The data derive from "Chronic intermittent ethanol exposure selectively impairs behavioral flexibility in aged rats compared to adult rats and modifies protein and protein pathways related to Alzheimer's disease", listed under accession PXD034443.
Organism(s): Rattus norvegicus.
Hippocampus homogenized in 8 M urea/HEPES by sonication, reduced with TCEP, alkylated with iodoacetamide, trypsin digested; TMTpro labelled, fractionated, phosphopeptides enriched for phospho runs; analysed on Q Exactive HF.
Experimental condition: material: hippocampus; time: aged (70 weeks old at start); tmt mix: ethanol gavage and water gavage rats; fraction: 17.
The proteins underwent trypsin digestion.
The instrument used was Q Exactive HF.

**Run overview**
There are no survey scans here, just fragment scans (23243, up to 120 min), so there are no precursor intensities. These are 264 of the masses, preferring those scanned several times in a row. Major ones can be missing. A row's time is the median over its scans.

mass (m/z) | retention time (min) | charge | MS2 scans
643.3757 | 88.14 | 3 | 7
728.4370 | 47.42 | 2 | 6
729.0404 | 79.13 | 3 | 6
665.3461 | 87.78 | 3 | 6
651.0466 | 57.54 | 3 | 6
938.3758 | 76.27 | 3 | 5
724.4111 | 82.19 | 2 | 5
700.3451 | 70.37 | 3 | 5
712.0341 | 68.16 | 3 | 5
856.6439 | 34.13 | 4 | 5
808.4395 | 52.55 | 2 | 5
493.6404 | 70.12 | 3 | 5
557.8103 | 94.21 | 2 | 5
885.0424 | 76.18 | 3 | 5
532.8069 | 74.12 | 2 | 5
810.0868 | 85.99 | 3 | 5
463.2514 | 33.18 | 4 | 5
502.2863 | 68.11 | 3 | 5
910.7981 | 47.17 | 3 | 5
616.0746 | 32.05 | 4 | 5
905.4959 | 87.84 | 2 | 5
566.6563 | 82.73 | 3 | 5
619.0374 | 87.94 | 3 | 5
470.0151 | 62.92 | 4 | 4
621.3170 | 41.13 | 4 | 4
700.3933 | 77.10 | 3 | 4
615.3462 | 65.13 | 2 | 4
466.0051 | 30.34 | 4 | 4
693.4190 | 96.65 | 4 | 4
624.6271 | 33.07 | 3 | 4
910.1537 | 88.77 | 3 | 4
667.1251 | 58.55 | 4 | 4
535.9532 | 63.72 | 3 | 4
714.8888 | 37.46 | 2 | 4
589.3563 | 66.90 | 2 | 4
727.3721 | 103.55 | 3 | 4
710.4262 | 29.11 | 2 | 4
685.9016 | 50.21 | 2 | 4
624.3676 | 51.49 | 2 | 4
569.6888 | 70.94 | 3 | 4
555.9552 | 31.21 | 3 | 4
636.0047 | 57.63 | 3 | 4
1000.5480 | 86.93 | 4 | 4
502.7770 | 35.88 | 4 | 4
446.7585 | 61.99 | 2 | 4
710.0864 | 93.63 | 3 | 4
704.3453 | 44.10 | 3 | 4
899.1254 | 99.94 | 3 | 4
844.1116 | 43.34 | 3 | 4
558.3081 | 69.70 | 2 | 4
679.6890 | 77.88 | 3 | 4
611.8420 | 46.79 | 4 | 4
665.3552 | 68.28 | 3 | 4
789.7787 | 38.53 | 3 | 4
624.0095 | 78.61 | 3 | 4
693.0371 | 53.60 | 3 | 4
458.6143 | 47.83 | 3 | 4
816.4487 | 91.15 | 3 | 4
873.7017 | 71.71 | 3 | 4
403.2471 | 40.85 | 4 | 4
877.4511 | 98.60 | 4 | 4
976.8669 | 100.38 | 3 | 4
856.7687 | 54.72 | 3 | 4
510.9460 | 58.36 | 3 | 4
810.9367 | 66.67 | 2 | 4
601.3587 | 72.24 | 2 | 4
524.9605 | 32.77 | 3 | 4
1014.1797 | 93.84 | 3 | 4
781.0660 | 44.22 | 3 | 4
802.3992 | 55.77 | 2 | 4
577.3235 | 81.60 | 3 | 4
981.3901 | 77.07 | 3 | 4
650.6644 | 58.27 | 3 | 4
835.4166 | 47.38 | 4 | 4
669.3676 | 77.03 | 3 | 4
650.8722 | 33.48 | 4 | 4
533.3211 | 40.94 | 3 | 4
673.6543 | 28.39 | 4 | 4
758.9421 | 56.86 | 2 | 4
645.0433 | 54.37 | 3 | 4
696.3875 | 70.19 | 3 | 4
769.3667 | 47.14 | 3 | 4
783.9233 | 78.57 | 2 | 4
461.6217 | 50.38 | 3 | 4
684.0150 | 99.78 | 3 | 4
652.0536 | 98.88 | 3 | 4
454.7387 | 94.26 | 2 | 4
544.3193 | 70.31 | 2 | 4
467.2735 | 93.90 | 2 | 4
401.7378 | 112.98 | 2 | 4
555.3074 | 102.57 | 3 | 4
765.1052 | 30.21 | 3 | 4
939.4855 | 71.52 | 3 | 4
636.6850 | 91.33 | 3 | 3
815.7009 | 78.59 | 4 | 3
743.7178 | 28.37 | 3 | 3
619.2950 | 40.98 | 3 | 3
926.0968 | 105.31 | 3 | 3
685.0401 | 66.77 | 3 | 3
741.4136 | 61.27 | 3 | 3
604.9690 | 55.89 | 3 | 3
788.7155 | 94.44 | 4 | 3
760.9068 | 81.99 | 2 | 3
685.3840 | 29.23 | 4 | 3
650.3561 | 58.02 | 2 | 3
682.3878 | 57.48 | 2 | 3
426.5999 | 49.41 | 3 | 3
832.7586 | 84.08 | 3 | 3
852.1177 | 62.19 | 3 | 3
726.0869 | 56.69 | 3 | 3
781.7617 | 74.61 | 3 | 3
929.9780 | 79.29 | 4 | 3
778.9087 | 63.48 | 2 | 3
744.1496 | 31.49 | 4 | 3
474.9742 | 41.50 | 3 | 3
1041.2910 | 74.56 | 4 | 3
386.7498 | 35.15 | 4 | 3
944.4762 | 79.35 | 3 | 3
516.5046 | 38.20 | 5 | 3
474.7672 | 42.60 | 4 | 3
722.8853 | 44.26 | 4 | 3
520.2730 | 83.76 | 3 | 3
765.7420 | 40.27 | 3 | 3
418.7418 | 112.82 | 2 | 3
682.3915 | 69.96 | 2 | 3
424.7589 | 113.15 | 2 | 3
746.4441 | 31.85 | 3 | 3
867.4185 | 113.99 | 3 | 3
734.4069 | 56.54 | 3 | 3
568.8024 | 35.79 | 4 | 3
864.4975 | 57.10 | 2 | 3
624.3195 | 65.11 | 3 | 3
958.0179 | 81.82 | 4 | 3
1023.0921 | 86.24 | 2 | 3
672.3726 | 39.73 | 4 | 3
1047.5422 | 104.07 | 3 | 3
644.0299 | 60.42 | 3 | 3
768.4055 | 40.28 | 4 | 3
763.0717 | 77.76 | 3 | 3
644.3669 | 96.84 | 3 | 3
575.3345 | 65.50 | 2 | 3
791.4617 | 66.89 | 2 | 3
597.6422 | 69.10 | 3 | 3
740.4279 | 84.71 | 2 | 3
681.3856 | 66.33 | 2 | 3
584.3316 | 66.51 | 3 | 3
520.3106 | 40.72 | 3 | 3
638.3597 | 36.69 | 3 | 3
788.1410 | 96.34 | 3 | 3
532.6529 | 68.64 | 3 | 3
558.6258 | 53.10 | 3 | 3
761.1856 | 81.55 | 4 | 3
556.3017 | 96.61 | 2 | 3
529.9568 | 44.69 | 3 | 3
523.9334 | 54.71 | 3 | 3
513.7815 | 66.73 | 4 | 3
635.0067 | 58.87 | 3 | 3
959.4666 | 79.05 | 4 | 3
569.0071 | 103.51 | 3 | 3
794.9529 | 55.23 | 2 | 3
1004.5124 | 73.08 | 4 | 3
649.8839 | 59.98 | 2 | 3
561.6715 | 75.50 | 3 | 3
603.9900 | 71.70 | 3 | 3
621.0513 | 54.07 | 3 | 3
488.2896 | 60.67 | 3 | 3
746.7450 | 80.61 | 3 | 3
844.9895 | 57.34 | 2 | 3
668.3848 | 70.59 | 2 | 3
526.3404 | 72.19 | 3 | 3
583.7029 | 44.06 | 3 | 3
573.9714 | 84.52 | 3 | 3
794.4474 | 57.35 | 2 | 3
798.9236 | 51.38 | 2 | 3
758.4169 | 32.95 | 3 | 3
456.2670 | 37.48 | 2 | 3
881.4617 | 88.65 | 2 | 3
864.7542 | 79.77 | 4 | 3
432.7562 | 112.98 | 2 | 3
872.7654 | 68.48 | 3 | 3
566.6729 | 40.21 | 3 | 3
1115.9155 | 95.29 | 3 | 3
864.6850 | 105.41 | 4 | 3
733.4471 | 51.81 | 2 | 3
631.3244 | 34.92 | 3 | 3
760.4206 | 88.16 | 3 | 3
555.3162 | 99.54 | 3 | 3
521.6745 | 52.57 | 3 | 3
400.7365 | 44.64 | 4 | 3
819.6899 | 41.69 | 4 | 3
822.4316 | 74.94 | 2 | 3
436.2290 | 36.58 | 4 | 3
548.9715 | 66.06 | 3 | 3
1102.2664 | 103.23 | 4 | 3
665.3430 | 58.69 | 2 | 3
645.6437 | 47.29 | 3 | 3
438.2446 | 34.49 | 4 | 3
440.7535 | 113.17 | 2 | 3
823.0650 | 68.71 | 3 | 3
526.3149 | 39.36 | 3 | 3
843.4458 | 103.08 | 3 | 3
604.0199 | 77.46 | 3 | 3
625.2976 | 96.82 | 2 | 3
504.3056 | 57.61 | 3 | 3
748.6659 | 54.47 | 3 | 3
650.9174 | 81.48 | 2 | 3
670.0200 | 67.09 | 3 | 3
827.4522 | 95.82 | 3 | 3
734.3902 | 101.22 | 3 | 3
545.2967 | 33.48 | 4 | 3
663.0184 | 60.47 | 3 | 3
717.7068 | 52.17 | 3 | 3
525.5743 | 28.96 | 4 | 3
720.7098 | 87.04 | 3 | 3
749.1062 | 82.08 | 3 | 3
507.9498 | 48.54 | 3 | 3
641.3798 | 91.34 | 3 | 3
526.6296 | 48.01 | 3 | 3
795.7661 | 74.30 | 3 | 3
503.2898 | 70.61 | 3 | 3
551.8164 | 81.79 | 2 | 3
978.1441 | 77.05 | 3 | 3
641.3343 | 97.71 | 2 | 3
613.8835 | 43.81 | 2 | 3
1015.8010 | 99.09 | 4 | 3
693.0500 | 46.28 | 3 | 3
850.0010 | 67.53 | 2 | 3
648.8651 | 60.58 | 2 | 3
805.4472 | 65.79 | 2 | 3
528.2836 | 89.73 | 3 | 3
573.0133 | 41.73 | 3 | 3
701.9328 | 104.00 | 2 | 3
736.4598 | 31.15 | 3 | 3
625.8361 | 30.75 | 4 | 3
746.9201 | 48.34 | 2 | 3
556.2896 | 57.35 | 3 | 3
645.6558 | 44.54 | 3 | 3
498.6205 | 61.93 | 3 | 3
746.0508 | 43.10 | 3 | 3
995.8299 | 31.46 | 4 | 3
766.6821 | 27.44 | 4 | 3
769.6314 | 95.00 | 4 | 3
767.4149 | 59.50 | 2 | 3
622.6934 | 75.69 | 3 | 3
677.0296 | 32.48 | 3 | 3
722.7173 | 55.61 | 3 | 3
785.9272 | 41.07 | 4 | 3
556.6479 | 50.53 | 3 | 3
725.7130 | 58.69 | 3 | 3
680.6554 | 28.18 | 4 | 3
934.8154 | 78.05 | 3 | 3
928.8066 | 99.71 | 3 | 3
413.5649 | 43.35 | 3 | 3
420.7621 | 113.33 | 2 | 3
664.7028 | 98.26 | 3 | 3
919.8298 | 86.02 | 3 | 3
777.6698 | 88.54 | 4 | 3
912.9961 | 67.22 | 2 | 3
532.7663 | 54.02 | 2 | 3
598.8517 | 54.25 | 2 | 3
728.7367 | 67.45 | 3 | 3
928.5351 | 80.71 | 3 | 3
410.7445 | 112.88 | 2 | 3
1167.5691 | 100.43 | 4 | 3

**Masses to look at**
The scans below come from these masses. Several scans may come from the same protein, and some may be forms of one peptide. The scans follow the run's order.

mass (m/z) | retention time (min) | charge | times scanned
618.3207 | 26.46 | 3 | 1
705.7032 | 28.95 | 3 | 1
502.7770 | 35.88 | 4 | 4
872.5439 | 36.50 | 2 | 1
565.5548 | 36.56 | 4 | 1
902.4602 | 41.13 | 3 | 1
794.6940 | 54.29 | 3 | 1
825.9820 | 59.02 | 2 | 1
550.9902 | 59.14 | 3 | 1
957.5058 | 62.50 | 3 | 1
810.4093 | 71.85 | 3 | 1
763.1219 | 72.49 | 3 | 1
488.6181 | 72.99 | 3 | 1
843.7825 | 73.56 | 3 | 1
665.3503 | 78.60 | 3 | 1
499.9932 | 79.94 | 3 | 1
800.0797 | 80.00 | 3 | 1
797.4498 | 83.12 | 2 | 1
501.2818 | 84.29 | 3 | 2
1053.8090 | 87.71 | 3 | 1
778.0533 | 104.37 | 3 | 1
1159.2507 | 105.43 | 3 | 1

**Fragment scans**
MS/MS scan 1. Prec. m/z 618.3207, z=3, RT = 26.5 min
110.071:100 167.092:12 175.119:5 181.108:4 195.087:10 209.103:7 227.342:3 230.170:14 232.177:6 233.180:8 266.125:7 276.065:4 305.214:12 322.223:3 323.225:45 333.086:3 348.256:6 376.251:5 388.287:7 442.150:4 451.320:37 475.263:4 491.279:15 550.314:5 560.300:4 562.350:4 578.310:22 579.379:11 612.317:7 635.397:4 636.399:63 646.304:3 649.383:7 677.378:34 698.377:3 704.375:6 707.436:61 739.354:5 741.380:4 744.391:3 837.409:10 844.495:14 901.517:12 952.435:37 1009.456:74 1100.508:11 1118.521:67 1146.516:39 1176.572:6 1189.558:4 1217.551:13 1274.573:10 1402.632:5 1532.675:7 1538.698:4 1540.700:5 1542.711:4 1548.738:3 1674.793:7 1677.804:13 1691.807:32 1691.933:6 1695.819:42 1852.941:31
Proposed peptides:
1) (tmtpro)-ADSVC(cam)DGHAGQK(tmtpro) | high
Explained peaks: 110.07 Imm-H, 167.09 internal GH-CO, 181.11 internal HA-CO, 195.09 internal GH, 209.10 internal HA, 266.13 internal GHA, 276.07 internal C(cam)D, 305.21 tag ion, 333.09 internal C(cam)DG, 348.26 a1, 376.25 b1, 451.32 y1, 491.28 b2, 550.31 a3, 560.30 b3-H2O, 562.35 y2-NH3, 578.31 b3, 579.38 y2, 612.32 precursor-H2O 3+, 636.40 y3, 649.38 a4, 677.38 b4, 707.44 y4, 739.35 y11 2+, 837.41 b5, 844.50 y5, 901.52 y6, 952.44 b6, 1009.46 b7, 1118.52 a8, 1146.52 b8, 1176.57 y8, 1189.56 a9, 1217.55 b9, 1274.57 b10, 1402.63 b11, 1852.94 precursor

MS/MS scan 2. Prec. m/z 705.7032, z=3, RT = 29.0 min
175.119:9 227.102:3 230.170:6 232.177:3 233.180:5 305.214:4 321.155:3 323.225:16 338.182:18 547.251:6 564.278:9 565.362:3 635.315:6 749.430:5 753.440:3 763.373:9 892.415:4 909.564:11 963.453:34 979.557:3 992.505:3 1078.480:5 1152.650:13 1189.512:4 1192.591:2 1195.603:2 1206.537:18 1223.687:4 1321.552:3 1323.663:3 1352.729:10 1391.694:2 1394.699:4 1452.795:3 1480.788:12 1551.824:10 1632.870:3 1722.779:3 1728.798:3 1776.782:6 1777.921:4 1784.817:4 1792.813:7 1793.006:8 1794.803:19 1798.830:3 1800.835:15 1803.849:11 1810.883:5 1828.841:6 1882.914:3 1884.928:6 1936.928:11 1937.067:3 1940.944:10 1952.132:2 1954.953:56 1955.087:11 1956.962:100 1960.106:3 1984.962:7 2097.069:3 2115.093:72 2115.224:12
Proposed peptides:
1) (tmtpro)-GK(tmtpro)DQDAEQAPEYR | high
Explained peaks: 175.12 y1, 305.21 tag ion, 321.16 y2-NH3, 338.18 y2, 547.25 y4-NH3, 564.28 y4, 635.32 y5, 763.37 y6, 892.42 y7, 909.56 b3, 963.45 y8, 1078.48 y9, 1152.65 b5, 1189.51 y10-NH3, 1206.54 y10, 1223.69 b6, 1352.73 b7, 1452.80 a8, 1480.79 b8, 1551.82 b9, 1777.92 b11, 2115.09 precursor

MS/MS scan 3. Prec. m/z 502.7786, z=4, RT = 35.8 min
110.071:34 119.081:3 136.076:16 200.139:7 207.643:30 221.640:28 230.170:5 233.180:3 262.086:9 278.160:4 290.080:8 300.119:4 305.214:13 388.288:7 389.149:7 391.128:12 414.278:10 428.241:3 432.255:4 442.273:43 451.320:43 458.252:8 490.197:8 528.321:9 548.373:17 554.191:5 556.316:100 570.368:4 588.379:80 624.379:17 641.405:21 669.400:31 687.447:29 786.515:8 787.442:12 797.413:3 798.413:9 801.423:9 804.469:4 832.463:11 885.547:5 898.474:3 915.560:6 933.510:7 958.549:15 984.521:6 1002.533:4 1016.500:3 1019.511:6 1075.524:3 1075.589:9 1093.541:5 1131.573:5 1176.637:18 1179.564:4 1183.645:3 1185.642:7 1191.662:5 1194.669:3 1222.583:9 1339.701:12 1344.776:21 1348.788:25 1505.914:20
Proposed peptides:
1) (tmtpro)-HNLYTC(cam)EVVHK(tmtpro) | high
Explained peaks: 110.07 Imm-H, 136.08 Imm-Y, 221.64 b1 2+, 262.09 internal TC(cam), 290.08 internal C(cam)E, 305.21 tag ion, 389.15 internal C(cam)EV, 391.13 internal TC(cam)E, 414.28 a1, 442.27 b1, 451.32 y1, 458.25 b5-H2O 2+, 490.20 internal TC(cam)EV, 528.32 a2, 554.19 internal YTC(cam)E, 556.32 b2, 570.37 y2-H2O, 588.38 y2, 641.41 a3, 669.40 b3, 687.45 y3, 786.52 y4, 804.47 a4, 832.46 b4, 915.56 y5, 933.51 b5, 1075.52 b6-H2O, 1075.59 y6, 1093.54 b6, 1176.64 y7, 1222.58 b7, 1339.70 y8

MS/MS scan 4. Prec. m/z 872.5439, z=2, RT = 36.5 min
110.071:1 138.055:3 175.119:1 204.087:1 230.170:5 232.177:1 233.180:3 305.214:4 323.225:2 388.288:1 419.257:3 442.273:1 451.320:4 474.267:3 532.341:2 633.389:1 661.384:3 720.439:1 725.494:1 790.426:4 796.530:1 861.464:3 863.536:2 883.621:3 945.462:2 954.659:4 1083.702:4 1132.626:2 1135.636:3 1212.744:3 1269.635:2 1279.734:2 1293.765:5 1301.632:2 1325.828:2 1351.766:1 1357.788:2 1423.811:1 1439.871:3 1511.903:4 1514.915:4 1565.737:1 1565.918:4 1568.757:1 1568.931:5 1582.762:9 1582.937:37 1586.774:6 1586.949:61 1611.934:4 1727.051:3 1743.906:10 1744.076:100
Proposed peptides:
1) (tmtpro)-NLEEAK(tmtpro)K(tmtpro) | fairly high
Explained peaks: 305.21 tag ion, 419.26 b1, 451.32 y1, 532.34 b2, 633.39 a3, 661.38 b3, 790.43 b4, 861.46 b5, 863.54 precursor-H2O 2+, 883.62 y2, 954.66 y3, 1083.70 y4, 1212.74 y5, 1293.77 b6, 1325.83 y6, 1744.08 precursor

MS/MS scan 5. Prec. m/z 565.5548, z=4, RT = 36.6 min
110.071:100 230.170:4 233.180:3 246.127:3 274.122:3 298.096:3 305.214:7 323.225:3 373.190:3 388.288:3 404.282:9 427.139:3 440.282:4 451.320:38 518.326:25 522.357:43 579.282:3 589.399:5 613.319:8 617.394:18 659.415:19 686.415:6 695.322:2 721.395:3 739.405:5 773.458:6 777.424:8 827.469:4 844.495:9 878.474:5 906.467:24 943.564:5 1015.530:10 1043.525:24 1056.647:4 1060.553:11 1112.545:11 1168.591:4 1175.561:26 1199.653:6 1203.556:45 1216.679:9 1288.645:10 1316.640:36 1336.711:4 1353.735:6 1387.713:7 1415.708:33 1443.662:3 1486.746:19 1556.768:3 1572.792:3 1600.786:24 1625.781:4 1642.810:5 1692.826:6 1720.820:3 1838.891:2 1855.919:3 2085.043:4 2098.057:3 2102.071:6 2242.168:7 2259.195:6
Proposed peptides:
1) (tmtpro)-VNVC(cam)EHC(cam)LVANHAK(tmtpro) | high
Explained peaks: 110.07 Imm-H, 246.13 internal C(cam)L-CO, 274.12 internal C(cam)L, 298.10 internal HC(cam), 305.21 tag ion, 373.19 internal C(cam)LV, 404.28 b1, 427.14 internal C(cam)EH, 451.32 y1, 518.33 b2, 522.36 y2, 589.40 a3, 617.39 b3, 659.42 y3, 773.46 y4, 777.42 b4, 827.47 y5-NH3, 844.50 y5, 878.47 a5, 906.47 b5, 943.56 y6, 1015.53 a6, 1043.53 b6, 1056.65 y7, 1175.56 a7, 1199.65 y8-NH3, 1203.56 b7, 1216.68 y8, 1288.65 a8, 1316.64 b8, 1336.71 y9-NH3, 1353.74 y9, 1387.71 a9, 1415.71 b9, 1486.75 b10, 1572.79 a11, 1600.79 b11, 1625.78 y11-NH3, 1642.81 y11, 1720.82 b12-NH3, 1838.89 y13-NH3, 1855.92 y13, 2259.20 precursor

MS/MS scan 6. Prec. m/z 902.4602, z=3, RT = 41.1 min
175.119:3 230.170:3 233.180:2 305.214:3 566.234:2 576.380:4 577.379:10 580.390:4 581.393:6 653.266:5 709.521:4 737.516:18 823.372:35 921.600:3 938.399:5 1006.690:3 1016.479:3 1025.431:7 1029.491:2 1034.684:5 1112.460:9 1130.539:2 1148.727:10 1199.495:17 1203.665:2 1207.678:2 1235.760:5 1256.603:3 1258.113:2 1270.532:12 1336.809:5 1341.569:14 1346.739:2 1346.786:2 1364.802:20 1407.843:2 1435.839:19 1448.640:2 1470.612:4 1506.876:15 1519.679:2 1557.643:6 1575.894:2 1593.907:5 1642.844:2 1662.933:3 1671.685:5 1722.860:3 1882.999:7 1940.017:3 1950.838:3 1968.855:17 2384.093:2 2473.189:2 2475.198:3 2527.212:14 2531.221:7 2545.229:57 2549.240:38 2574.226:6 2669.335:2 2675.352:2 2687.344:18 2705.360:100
Proposed peptides:
1) (tmtpro)-K(tmtpro)PSLNSEAASSSDGLSC(cam)GSSR | high
Explained peaks: 175.12 y1, 305.21 tag ion, 566.23 y5, 653.27 y6, 709.52 a1, 737.52 b1, 823.37 y8, 921.60 b3, 938.40 y9, 1006.69 a4, 1025.43 y10, 1034.68 b4, 1112.46 y11, 1148.73 b5, 1199.50 y12, 1235.76 b6, 1270.53 y13, 1336.81 a7, 1341.57 y14, 1346.79 b7-H2O, 1364.80 b7, 1407.84 a8, 1435.84 b8, 1470.61 y15, 1506.88 b9, 1557.64 y16, 1575.89 b10-H2O, 1593.91 b10, 1662.93 b11-H2O, 1671.69 y17, 1883.00 b13, 1940.02 b14, 1950.84 y20-H2O, 1968.86 y20, 2705.36 precursor

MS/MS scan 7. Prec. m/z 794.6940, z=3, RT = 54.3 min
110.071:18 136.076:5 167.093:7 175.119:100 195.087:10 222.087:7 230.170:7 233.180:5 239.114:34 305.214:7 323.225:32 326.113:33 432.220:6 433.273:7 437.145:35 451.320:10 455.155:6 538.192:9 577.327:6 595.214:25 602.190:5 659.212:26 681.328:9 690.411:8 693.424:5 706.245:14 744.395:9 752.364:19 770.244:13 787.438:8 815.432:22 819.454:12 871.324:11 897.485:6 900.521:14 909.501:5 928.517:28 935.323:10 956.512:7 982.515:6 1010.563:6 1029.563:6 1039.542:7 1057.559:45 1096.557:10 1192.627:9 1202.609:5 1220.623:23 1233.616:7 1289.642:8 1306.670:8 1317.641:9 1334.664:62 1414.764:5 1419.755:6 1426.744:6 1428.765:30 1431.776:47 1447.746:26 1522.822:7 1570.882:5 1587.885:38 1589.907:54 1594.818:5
Proposed peptides:
1) (tmtpro)-THNSALEYNIFEGM(ox)EC(triox)R | fairly high
Explained peaks: 110.07 Imm-H, 136.08 Imm-Y, 175.12 y1, 305.21 tag ion, 326.11 y2, 437.15 y3-H2O, 455.16 y3, 538.19 y4-CH4SO, 595.21 y5-CH4SO, 602.19 y4, 659.21 y5, 744.40 b4, 770.24 y6-H2O, 787.44 a5, 815.43 b5, 871.32 y7-CH4SO, 900.52 a6, 928.52 b6, 935.32 y7, 1029.56 a7, 1039.54 b7-H2O, 1057.56 b7, 1192.63 a8, 1202.61 b8-H2O, 1220.62 b8, 1306.67 a9, 1317.64 b9-NH3, 1334.66 b9, 1419.76 a10, 1447.75 b10, 1594.82 b11

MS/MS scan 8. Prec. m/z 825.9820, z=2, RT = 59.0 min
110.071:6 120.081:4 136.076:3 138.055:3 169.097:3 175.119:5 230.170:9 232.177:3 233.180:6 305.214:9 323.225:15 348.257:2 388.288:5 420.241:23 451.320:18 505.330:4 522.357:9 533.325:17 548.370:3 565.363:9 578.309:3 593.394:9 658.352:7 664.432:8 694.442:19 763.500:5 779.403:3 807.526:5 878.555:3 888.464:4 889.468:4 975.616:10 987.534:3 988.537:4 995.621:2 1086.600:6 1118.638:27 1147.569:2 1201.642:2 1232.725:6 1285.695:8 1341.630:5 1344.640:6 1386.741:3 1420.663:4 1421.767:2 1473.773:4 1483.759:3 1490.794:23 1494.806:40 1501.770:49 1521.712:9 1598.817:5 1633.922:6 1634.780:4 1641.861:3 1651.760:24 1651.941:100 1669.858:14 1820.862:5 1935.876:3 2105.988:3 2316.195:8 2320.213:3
Proposed peptides:
1) (tmtpro)-DIPEEVVNK(tmtpro) | high
Explained peaks: 305.21 tag ion, 420.24 b1, 451.32 y1, 505.33 a2, 533.33 b2, 565.36 y2, 664.43 y3, 763.50 y4, 888.46 b5, 889.47 b5 iso1, 987.53 b6, 1086.60 b7, 1118.64 y7

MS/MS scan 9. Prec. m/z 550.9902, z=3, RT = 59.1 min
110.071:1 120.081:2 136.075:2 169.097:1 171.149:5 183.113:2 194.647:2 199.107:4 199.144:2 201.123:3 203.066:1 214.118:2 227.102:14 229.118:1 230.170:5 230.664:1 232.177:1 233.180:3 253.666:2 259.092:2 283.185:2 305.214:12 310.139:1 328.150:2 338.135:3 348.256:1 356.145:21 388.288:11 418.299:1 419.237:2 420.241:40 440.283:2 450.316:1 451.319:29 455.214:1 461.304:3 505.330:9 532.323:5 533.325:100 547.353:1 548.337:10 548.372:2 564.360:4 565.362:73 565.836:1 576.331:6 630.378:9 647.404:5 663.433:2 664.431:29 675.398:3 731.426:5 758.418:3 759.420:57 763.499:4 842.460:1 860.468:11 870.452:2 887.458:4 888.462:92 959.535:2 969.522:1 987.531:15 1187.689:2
The same neutral mass as scan 8, in a different charge state and at about the same time. Recurring here: scan 8's b1, b2, b5, b6, y1, y2, y3 and y4.
Proposed peptides:
1) (tmtpro)-DIPEEVVNK(tmtpro) | high
Explained peaks: 171.15 internal VV-CO, 199.11 internal PE-CO, 199.14 internal VV, 201.12 internal EV-CO, 214.12 internal VN, 227.10 internal PE, 229.12 internal EV, 259.09 internal EE, 283.19 y2 2+, 305.21 tag ion, 338.14 internal PEE-H2O, 356.15 internal PEE, 420.24 b1, 451.32 y1, 455.21 internal PEEV, 505.33 a2, 533.33 b2, 547.35 y2-H2O, 548.34 y2-NH3, 565.36 y2, 630.38 b3, 647.40 y3-NH3, 664.43 y3, 731.43 a4, 759.42 b4, 763.50 y4, 860.47 a5, 870.45 b5-H2O, 888.46 b5, 959.54 a6, 969.52 b6-H2O, 987.53 b6

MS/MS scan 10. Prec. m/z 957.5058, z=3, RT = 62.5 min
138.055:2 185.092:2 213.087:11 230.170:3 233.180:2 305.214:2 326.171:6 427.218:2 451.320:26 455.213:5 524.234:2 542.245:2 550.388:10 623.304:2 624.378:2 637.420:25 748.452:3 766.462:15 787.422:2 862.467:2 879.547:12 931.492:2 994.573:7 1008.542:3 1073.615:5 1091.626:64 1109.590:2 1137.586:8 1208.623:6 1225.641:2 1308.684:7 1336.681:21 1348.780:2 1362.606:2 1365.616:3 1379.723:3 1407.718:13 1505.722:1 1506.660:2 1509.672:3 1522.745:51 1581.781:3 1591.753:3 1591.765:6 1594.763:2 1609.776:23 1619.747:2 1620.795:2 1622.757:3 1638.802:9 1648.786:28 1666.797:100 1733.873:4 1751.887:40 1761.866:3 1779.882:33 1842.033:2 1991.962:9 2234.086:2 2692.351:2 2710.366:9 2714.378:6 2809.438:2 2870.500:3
Proposed peptides:
1) (tmtpro)-YRPASEEAQADSGIPDLESVK(tmtpro) | high
Explained peaks: 185.09 internal PD-CO, 213.09 internal PD, 305.21 tag ion, 326.17 internal IPD, 451.32 y1, 455.21 internal PDLE, 542.25 internal PDLES, 550.39 y2, 624.38 b2, 637.42 y3, 748.45 y4-H2O, 766.46 y4, 862.47 b5-NH3, 879.55 y5, 994.57 y6, 1008.54 b6, 1073.62 y7-H2O, 1091.63 y7, 1109.59 a7, 1137.59 b7, 1208.62 b8, 1308.68 a9, 1336.68 b9, 1379.72 a10, 1407.72 b10, 1505.72 b11-NH3, 1522.75 b11, 1581.78 a12, 1591.77 b12-H2O, 1609.78 b12, 1638.80 a13, 1648.79 b13-H2O, 1666.80 b13, 1751.89 a14, 1761.87 b14-H2O, 1779.88 b14, 1991.96 b16, 2234.09 b18, 2870.50 precursor

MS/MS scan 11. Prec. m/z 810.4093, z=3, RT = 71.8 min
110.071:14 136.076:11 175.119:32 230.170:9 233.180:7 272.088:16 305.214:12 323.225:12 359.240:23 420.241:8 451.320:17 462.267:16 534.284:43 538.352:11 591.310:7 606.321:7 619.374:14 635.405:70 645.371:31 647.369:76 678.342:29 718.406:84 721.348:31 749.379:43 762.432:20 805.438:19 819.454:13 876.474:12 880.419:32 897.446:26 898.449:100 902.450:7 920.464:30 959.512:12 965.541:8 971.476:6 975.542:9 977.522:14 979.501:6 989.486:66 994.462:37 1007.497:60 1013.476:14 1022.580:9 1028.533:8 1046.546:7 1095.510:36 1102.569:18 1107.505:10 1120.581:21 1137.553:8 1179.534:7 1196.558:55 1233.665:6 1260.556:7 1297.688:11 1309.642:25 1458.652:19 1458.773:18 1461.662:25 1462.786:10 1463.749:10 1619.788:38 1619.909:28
Proposed peptides:
1) (tmtpro)-DNIASDSLLTTNMASESTVR | high
Explained peaks: 175.12 y1, 305.21 tag ion, 420.24 b1, 462.27 y4, 534.28 b2, 591.31 y5, 619.37 a3, 647.37 b3, 678.34 y6, 718.41 b4, 749.38 y7, 805.44 b5, 880.42 y8, 902.45 b6-H2O, 920.46 b6, 979.50 a7, 989.49 b7-H2O, 994.46 y9, 1007.50 b7, 1095.51 y10, 1102.57 b8-H2O, 1120.58 b8, 1179.53 y11-NH3, 1196.56 y11, 1233.67 b9, 1309.64 y12

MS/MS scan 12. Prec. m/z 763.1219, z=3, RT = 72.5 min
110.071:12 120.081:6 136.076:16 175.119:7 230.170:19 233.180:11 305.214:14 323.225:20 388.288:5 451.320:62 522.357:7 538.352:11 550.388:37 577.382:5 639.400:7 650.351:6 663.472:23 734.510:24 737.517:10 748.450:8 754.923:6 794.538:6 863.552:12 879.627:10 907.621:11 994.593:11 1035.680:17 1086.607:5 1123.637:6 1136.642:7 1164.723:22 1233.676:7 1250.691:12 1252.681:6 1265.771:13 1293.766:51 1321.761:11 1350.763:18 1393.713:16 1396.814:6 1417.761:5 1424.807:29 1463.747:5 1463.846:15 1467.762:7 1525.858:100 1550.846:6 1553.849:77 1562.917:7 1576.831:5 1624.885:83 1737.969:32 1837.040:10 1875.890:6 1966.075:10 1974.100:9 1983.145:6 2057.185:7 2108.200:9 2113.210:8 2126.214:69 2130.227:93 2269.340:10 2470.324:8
Proposed peptides:
1) (tmtpro)-K(tmtpro)GIQEEMEALVK(tmtpro) | high
Explained peaks: 305.21 tag ion, 451.32 y1, 550.39 y2, 663.47 y3, 734.51 y4, 737.52 b1, 794.54 b2, 863.55 y5, 879.63 a3, 907.62 b3, 994.59 y6, 1035.68 b4, 1123.64 y7, 1164.72 b5, 1252.68 y8, 1265.77 a6, 1293.77 b6, 1396.81 a7, 1424.81 b7, 1525.86 a8, 1550.85 y11, 1553.85 b8, 1624.89 b9, 1737.97 b10, 1837.04 b11

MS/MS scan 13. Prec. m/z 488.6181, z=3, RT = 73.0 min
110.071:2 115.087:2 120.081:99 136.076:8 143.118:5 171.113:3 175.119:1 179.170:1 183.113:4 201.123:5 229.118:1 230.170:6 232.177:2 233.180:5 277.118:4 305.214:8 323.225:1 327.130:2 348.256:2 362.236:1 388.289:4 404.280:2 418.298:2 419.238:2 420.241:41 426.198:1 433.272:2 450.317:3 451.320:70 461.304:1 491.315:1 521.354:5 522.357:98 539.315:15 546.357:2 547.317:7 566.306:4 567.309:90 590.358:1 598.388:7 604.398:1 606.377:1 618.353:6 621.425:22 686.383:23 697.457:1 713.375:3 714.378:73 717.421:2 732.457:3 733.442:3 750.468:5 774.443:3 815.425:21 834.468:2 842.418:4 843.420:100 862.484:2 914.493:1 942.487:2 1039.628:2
Proposed peptides:
1) (tmtpro)-DFFEVAK(tmtpro) | high
Explained peaks: 120.08 Imm-F, 143.12 internal VA-CO, 171.11 internal VA, 201.12 internal EV-CO, 229.12 internal EV, 277.12 internal FE, 305.21 tag ion, 420.24 b1, 451.32 y1, 522.36 y2, 539.32 a2, 567.31 b2, 604.40 y3-NH3, 621.43 y3, 686.38 a3, 714.38 b3, 732.46 y4-H2O, 733.44 y4-NH3, 750.47 y4, 815.43 a4, 843.42 b4, 914.49 a5, 942.49 b5

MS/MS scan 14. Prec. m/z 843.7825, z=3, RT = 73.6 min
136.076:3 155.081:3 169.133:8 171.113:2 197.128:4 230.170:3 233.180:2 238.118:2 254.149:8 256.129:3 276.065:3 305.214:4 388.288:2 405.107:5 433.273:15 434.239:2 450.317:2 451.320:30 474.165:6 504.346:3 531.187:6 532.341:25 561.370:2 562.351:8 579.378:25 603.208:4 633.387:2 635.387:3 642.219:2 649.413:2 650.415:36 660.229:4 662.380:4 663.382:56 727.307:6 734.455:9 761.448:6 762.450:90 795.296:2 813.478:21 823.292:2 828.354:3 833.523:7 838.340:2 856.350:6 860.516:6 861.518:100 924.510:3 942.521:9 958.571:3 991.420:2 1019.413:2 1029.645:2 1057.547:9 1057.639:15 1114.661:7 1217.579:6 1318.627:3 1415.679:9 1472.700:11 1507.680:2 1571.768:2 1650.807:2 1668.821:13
Proposed peptides:
1) (tmtpro)-QVMVVPVGPTC(cam)DEYAQK(tmtpro) | high
Explained peaks: 136.08 Imm-Y, 155.08 internal GP, 169.13 internal VP-CO, 197.13 internal VP, 238.12 internal GPT-H2O, 254.15 internal PVG, 256.13 internal GPT, 276.07 internal C(cam)D, 305.21 tag ion, 405.11 internal C(cam)DE, 433.27 b1, 451.32 y1, 474.17 internal PTC(cam)D, 504.35 a2, 532.34 b2, 561.37 y2-H2O, 562.35 y2-NH3, 579.38 y2, 603.21 internal PTC(cam)DE, 633.39 y3-NH3, 635.39 a3, 650.42 y3, 663.38 b3, 734.46 a4, 762.45 b4, 813.48 y4, 833.52 a5, 861.52 b5, 924.51 y5-H2O, 942.52 y5, 958.57 b6, 1029.65 a7, 1057.55 y6, 1057.64 b7, 1114.66 b8, 1217.58 y7, 1318.63 y8, 1415.68 y9, 1472.70 y10, 1571.77 y11, 1650.81 y12-H2O, 1668.82 y12

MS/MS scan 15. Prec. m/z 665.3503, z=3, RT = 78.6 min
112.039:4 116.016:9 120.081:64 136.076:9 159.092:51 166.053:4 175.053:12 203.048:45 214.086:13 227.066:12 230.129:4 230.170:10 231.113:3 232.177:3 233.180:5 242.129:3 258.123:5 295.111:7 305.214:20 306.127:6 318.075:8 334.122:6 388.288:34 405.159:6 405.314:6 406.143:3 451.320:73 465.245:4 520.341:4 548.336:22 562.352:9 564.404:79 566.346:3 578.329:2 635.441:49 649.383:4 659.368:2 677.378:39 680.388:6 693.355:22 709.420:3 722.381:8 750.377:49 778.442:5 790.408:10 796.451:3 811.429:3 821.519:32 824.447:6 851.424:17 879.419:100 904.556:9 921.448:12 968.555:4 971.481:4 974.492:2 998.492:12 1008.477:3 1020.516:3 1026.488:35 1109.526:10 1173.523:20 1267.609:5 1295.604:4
Proposed peptides:
1) (ac)-C(cam)DK(tmtpro)EFM(ox)WALK(tmtpro) | high
Explained peaks: 120.08 Imm-F, 159.09 Imm-W, 175.05 a1, 203.05 b1, 230.13 internal WA-CO, 258.12 internal WA, 295.11 internal FM(ox), 305.21 tag ion, 306.13 internal M(ox)W-CO, 318.08 b2, 334.12 internal M(ox)W, 405.16 internal M(ox)WA, 451.32 y1, 520.34 internal DK(tmtpro)-CO, 548.34 internal DK(tmtpro), 562.35 internal K(tmtpro)E, 564.40 y2, 635.44 y3, 659.37 internal DK(tmtpro)E-H2O, 677.38 internal DK(tmtpro)E, 709.42 internal K(tmtpro)EF, 722.38 a3, 750.38 b3, 821.52 y4, 824.45 internal DK(tmtpro)EF, 851.42 a4, 879.42 b4, 904.56 y5-CH4SO, 968.56 y5, 998.49 a5, 1008.48 b5-H2O, 1026.49 b5, 1109.53 b6-CH4SO, 1173.52 b6, 1295.60 b7-CH4SO
Further peaks fit a co-eluting peptide: (tmtpro)-C(cam)LDPMVYMNDK(tmtpro), 3+, precursor 665.34. Ions: 566.35 y2, 578.33 b2, 680.39 y3, 693.36 b3, 790.41 b4, 811.43 y4, 921.45 b5, 974.49 y5, 1020.52 b6

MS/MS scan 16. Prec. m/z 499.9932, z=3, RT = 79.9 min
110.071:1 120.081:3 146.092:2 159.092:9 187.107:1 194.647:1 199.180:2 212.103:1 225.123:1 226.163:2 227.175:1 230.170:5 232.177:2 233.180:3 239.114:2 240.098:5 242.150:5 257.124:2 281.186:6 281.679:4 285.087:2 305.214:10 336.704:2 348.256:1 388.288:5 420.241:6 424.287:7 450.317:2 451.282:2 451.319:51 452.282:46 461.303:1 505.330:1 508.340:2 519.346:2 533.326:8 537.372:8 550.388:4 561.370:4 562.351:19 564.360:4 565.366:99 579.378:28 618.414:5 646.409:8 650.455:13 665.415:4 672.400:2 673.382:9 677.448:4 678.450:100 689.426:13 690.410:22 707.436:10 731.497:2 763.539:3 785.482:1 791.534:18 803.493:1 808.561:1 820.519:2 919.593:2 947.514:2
Proposed peptides:
1) (tmtpro)-FLLLQQK(tmtpro) | high
Explained peaks: 120.08 Imm-F, 199.18 internal LL-CO, 226.16 y1 2+, 227.18 internal LL, 242.15 internal LQ, 257.12 internal QQ, 281.68 y2-NH3 2+, 305.21 tag ion, 424.29 a1, 451.32 y1, 452.28 b1, 537.37 a2, 561.37 y2-H2O, 562.35 y2-NH3, 565.37 b2, 579.38 y2, 650.46 a3, 678.45 b3, 689.43 y3-H2O, 690.41 y3-NH3, 707.44 y3, 763.54 a4, 791.53 b4, 803.49 y4-NH3, 820.52 y4, 919.59 b5

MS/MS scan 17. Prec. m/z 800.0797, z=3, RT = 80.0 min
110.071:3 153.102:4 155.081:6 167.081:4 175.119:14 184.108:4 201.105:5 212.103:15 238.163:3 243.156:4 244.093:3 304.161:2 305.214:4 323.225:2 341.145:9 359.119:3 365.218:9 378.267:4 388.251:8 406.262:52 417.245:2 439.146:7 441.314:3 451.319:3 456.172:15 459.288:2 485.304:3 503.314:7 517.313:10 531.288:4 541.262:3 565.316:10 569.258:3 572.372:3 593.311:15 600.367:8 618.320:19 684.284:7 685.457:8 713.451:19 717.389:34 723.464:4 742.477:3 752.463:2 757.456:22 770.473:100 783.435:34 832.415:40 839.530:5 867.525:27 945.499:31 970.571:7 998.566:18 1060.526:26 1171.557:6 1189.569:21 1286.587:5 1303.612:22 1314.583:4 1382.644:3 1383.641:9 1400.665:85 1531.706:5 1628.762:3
Proposed peptides:
1) (tmtpro)-TPPLGPMPNEDIDVSNLER | high
Explained peaks: 155.08 internal GP, 175.12 y1, 184.11 internal PN-CO, 212.10 internal PN, 244.09 internal NE, 304.16 y2, 305.21 tag ion, 341.15 internal PNE, 359.12 internal NED, 365.22 internal PPLG, 378.27 a1, 406.26 b1, 417.25 y3, 456.17 internal PNED, 485.30 b2-H2O, 503.31 b2, 531.29 y4, 569.26 internal PNEDI, 572.37 a3, 593.31 internal PPLGPM, 600.37 b3, 618.32 y5, 684.28 internal PNEDID, 685.46 a4, 713.45 b4, 717.39 y6, 742.48 a5, 752.46 b5-H2O, 770.47 b5, 832.42 y7, 839.53 a6, 867.53 b6, 945.50 y8, 970.57 a7, 998.57 b7, 1060.53 y9, 1171.56 y10-H2O, 1189.57 y10, 1286.59 y11-NH3, 1303.61 y11, 1382.64 y12-H2O, 1383.64 y12-NH3, 1400.67 y12, 1531.71 y13, 1628.76 y14

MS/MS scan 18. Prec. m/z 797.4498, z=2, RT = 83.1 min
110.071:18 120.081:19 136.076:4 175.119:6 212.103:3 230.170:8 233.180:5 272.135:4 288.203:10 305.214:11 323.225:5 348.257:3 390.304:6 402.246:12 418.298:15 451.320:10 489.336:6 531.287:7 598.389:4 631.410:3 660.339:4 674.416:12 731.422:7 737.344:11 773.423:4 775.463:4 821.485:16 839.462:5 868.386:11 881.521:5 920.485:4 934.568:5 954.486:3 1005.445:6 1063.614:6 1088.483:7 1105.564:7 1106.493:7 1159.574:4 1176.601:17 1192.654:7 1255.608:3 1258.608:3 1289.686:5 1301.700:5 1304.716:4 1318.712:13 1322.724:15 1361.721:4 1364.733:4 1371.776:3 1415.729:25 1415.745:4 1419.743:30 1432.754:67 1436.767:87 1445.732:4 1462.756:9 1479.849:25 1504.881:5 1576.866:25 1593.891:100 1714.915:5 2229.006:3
Proposed peptides:
1) (tmtpro)-LAGQFLEELRN | high
Explained peaks: 120.08 Imm-F, 272.14 y2-NH3, 305.21 tag ion, 390.30 a1, 402.25 y3, 418.30 b1, 489.34 b2, 531.29 y4, 674.42 b4, 731.42 b10 2+, 773.42 y6, 821.49 b5, 920.49 y7, 934.57 b6, 1063.61 b7, 1105.56 y9, 1159.57 y10-NH3, 1176.60 y10, 1192.65 b8, 1593.89 precursor

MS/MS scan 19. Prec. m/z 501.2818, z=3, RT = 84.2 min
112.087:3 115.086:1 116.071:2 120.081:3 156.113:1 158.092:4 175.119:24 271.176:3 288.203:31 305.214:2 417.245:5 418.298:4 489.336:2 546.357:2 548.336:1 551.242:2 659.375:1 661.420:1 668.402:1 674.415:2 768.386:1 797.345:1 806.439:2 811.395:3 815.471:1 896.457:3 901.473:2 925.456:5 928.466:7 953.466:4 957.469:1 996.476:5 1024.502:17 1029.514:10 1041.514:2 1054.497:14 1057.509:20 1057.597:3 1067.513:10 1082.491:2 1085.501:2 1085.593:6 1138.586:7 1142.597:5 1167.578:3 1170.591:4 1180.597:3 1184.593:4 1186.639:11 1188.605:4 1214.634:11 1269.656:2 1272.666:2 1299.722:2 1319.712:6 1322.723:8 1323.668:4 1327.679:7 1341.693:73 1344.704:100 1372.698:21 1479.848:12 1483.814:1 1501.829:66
Compared with scan 18, the neutral mass is about 92.06 Da lighter. Shared peaks include scan 18's b1, b2 and b4.
Proposed peptides:
1) (tmtpro)-LAGQFLEELR, carrying a sodium ion in place of a proton (+21.982 Da) at an undetermined site | fairly high
Explained peaks: 112.09 Imm-R-NH3, 120.08 Imm-F, 158.09 y1-NH3, 175.12 y1, 271.18 y2-NH3, 288.20 y2, 305.21 tag ion, 417.25 y3, 418.30 b1, 489.34 b2, 546.36 b3, 551.24 y4-NH3, 674.42 b4, 811.40 y6-NH3, 996.48 y8-NH3, 1057.60 a7, 1067.51 y9-NH3, 1085.59 b7, 1186.64 a8, 1214.63 b8, 1501.83 precursor

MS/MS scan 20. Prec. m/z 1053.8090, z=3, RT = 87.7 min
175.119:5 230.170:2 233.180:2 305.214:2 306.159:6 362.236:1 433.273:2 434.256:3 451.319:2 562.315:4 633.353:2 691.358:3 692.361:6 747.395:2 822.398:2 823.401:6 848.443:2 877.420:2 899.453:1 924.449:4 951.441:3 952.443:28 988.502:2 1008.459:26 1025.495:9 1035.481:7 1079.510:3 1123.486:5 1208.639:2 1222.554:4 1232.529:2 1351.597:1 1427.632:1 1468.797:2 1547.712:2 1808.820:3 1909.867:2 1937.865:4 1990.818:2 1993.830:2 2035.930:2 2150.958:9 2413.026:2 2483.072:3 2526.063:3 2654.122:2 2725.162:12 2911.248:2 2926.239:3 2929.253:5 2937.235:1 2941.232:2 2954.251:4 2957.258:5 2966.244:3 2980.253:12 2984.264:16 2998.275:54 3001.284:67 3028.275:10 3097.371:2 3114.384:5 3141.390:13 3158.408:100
Proposed peptides:
1) (tmtpro)-QSGC(cam)SNGARGLC(cam)GSSLAAC(cam)C(cam)SDVPLDR | very low
2) (tmtpro)-FEDEEAQAVYW(diox)HSSAHIMGEAMER | very low
Explained peaks (first sequence): 175.12 y1, 305.21 tag ion, 433.27 b1, 1937.87 y18

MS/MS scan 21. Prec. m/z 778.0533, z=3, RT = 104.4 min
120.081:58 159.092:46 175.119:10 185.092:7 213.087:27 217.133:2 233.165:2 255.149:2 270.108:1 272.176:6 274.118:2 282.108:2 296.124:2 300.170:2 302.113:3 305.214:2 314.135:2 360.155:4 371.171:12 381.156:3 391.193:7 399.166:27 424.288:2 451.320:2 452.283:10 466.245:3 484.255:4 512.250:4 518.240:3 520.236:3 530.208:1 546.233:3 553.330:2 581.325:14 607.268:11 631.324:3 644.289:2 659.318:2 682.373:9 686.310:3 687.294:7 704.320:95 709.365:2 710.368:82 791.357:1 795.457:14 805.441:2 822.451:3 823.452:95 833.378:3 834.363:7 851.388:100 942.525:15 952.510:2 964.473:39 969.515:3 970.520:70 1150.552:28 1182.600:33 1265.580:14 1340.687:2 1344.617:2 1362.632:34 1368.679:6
Proposed peptides:
1) (tmtpro)-FEELFPDWIFPSESER | high
Explained peaks: 120.08 Imm-F, 159.09 Imm-W, 175.12 y1, 185.09 internal PS, 213.09 internal PD, 272.18 internal WI-CO, 274.12 internal DW-CO, 296.12 internal PSE-H2O, 300.17 internal WI, 302.11 internal DW, 305.21 tag ion, 314.14 internal PSE, 360.16 internal FPD, 391.19 y3, 399.17 internal PDW, 424.29 a1, 452.28 b1, 512.25 internal PDWI, 520.24 y4, 530.21 internal PSESE, 546.23 internal FPDW, 553.33 a2, 581.33 b2, 607.27 y5, 659.32 internal PDWIF, 682.37 a3, 686.31 y6-H2O, 687.29 y6-NH3, 704.32 y6, 710.37 b3, 795.46 a4, 805.44 b4-H2O, 823.45 b4, 833.38 y7-H2O, 834.36 y7-NH3, 851.39 y7, 942.53 a5, 952.51 b5-H2O, 964.47 y8, 970.52 b5, 1150.55 y9, 1182.60 b7, 1265.58 y10, 1340.69 a8, 1344.62 y11-H2O, 1362.63 y11, 1368.68 b8

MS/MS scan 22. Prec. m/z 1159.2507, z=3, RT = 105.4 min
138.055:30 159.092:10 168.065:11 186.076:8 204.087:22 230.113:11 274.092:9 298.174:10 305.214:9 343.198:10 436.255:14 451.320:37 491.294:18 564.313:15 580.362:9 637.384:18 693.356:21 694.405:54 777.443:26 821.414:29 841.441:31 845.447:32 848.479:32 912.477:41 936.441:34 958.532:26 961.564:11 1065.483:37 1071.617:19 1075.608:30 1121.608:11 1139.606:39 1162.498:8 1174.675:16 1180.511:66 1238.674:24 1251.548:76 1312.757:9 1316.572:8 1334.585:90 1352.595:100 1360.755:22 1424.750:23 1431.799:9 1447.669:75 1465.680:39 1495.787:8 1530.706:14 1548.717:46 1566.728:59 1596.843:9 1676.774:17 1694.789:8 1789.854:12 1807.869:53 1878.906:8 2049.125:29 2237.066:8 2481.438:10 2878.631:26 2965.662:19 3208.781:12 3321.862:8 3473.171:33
Proposed peptides:
1) (tmtpro)-MQEQDEDATLTQLATAWVNLAM(ox)GGEK(tmtpro) isolated at M+1 | high
Explained peaks: 159.09 Imm-W, 230.11 internal TQ, 305.21 tag ion, 343.20 internal LTQ, 436.26 b1, 451.32 y1, 564.31 b2, 580.36 y2, 637.38 y3, 693.36 b3, 694.41 y4, 777.44 y5-CH4SO, 821.41 b4, 841.44 y5, 848.48 y6-CH4SO, 912.48 y6, 936.44 b5, 961.56 y7-CH4SO, 1065.48 b6, 1075.61 y8-CH4SO, 1139.61 y8, 1162.50 b7-H2O, 1174.68 y9-CH4SO, 1180.51 b7, 1238.67 y9, 1251.55 b8, 1334.59 b9-H2O, 1352.60 b9, 1360.76 y10-CH4SO, 1424.75 y10, 1431.80 y11-CH4SO, 1447.67 b10-H2O, 1465.68 b10, 1495.79 y11, 1548.72 b11-H2O, 1566.73 b11, 1596.84 y12, 1676.77 b12-H2O, 1694.79 b12, 1789.85 b13-H2O, 1807.87 b13, 1878.91 b14, 2237.07 b17

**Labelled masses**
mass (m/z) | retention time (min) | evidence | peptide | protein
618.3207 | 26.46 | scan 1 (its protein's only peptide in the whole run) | (tmtpro)-ADSVC(cam)DGHAGQK(tmtpro) | Bcas1 (rests on one peptide)
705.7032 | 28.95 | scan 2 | (tmtpro)-GK(tmtpro)DQDAEQAPEYR | Mog
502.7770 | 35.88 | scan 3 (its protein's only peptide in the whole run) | (tmtpro)-HNLYTC(cam)EVVHK(tmtpro) | Ig kappa chain C region, A allele (P01836) (rests on one peptide)
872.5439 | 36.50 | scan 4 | (tmtpro)-NLEEAK(tmtpro)K(tmtpro) | Nars1
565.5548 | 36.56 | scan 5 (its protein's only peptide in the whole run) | (tmtpro)-VNVC(cam)EHC(cam)LVANHAK(tmtpro) | Zfpl1 (rests on one peptide)
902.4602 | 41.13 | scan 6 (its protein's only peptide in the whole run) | (tmtpro)-K(tmtpro)PSLNSEAASSSDGLSC(cam)GSSR | Prag1 (rests on one peptide)
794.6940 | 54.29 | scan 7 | (tmtpro)-THNSALEYNIFEGM(ox)EC(triox)R | Dpysl2
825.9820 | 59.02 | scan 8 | (tmtpro)-DIPEEVVNK(tmtpro) | Sult1d1
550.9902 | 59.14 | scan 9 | (tmtpro)-DIPEEVVNK(tmtpro) | Sult1d1
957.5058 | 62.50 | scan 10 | (tmtpro)-YRPASEEAQADSGIPDLESVK(tmtpro) | Arhgef12
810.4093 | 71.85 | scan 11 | (tmtpro)-DNIASDSLLTTNMASESTVR | Wdr44
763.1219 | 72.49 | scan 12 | (tmtpro)-K(tmtpro)GIQEEMEALVK(tmtpro) | Dpysl2
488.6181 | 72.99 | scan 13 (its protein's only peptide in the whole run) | (tmtpro)-DFFEVAK(tmtpro) | Exoc1 (rests on one peptide)
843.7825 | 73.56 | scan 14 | (tmtpro)-QVMVVPVGPTC(cam)DEYAQK(tmtpro) | Tars1
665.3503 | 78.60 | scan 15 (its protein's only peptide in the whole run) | (ac)-C(cam)DK(tmtpro)EFM(ox)WALK(tmtpro) | Mtpn (rests on one peptide)
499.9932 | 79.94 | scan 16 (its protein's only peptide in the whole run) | (tmtpro)-FLLLQQK(tmtpro) | Wdr26 (rests on one peptide)
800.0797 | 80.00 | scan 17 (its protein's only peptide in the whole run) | (tmtpro)-TPPLGPMPNEDIDVSNLER | Mrpl38 (rests on one peptide)
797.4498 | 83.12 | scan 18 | (tmtpro)-LAGQFLEELRN | Mog
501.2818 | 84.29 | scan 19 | (tmtpro)-LAGQFLEELR + a sodium ion in place of a proton (+21.982 Da) (site open) | Mog
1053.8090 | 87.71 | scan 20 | (tmtpro)-QSGC(cam)SNGARGLC(cam)GSSLAAC(cam)C(cam)SDVPLDR (only a guess) | -
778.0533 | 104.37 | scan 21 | (tmtpro)-FEELFPDWIFPSESER | Mapk9
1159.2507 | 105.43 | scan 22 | (tmtpro)-MQEQDEDATLTQLATAWVNLAM(ox)GGEK(tmtpro) isolated at M+1 | Cope

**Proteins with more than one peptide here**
- Scans 2, 18 and 19: 3 peptides of Myelin-oligodendrocyte glycoprotein (Mog, Q63345). These scans cover residues 81-93 and 233-243 of its 245 residues.
- Scans 7 and 12: 2 peptides of Dihydropyrimidinase-related protein 2 (Dpysl2, P47942). These scans cover residues 146-157 and 424-440 of its 572 residues.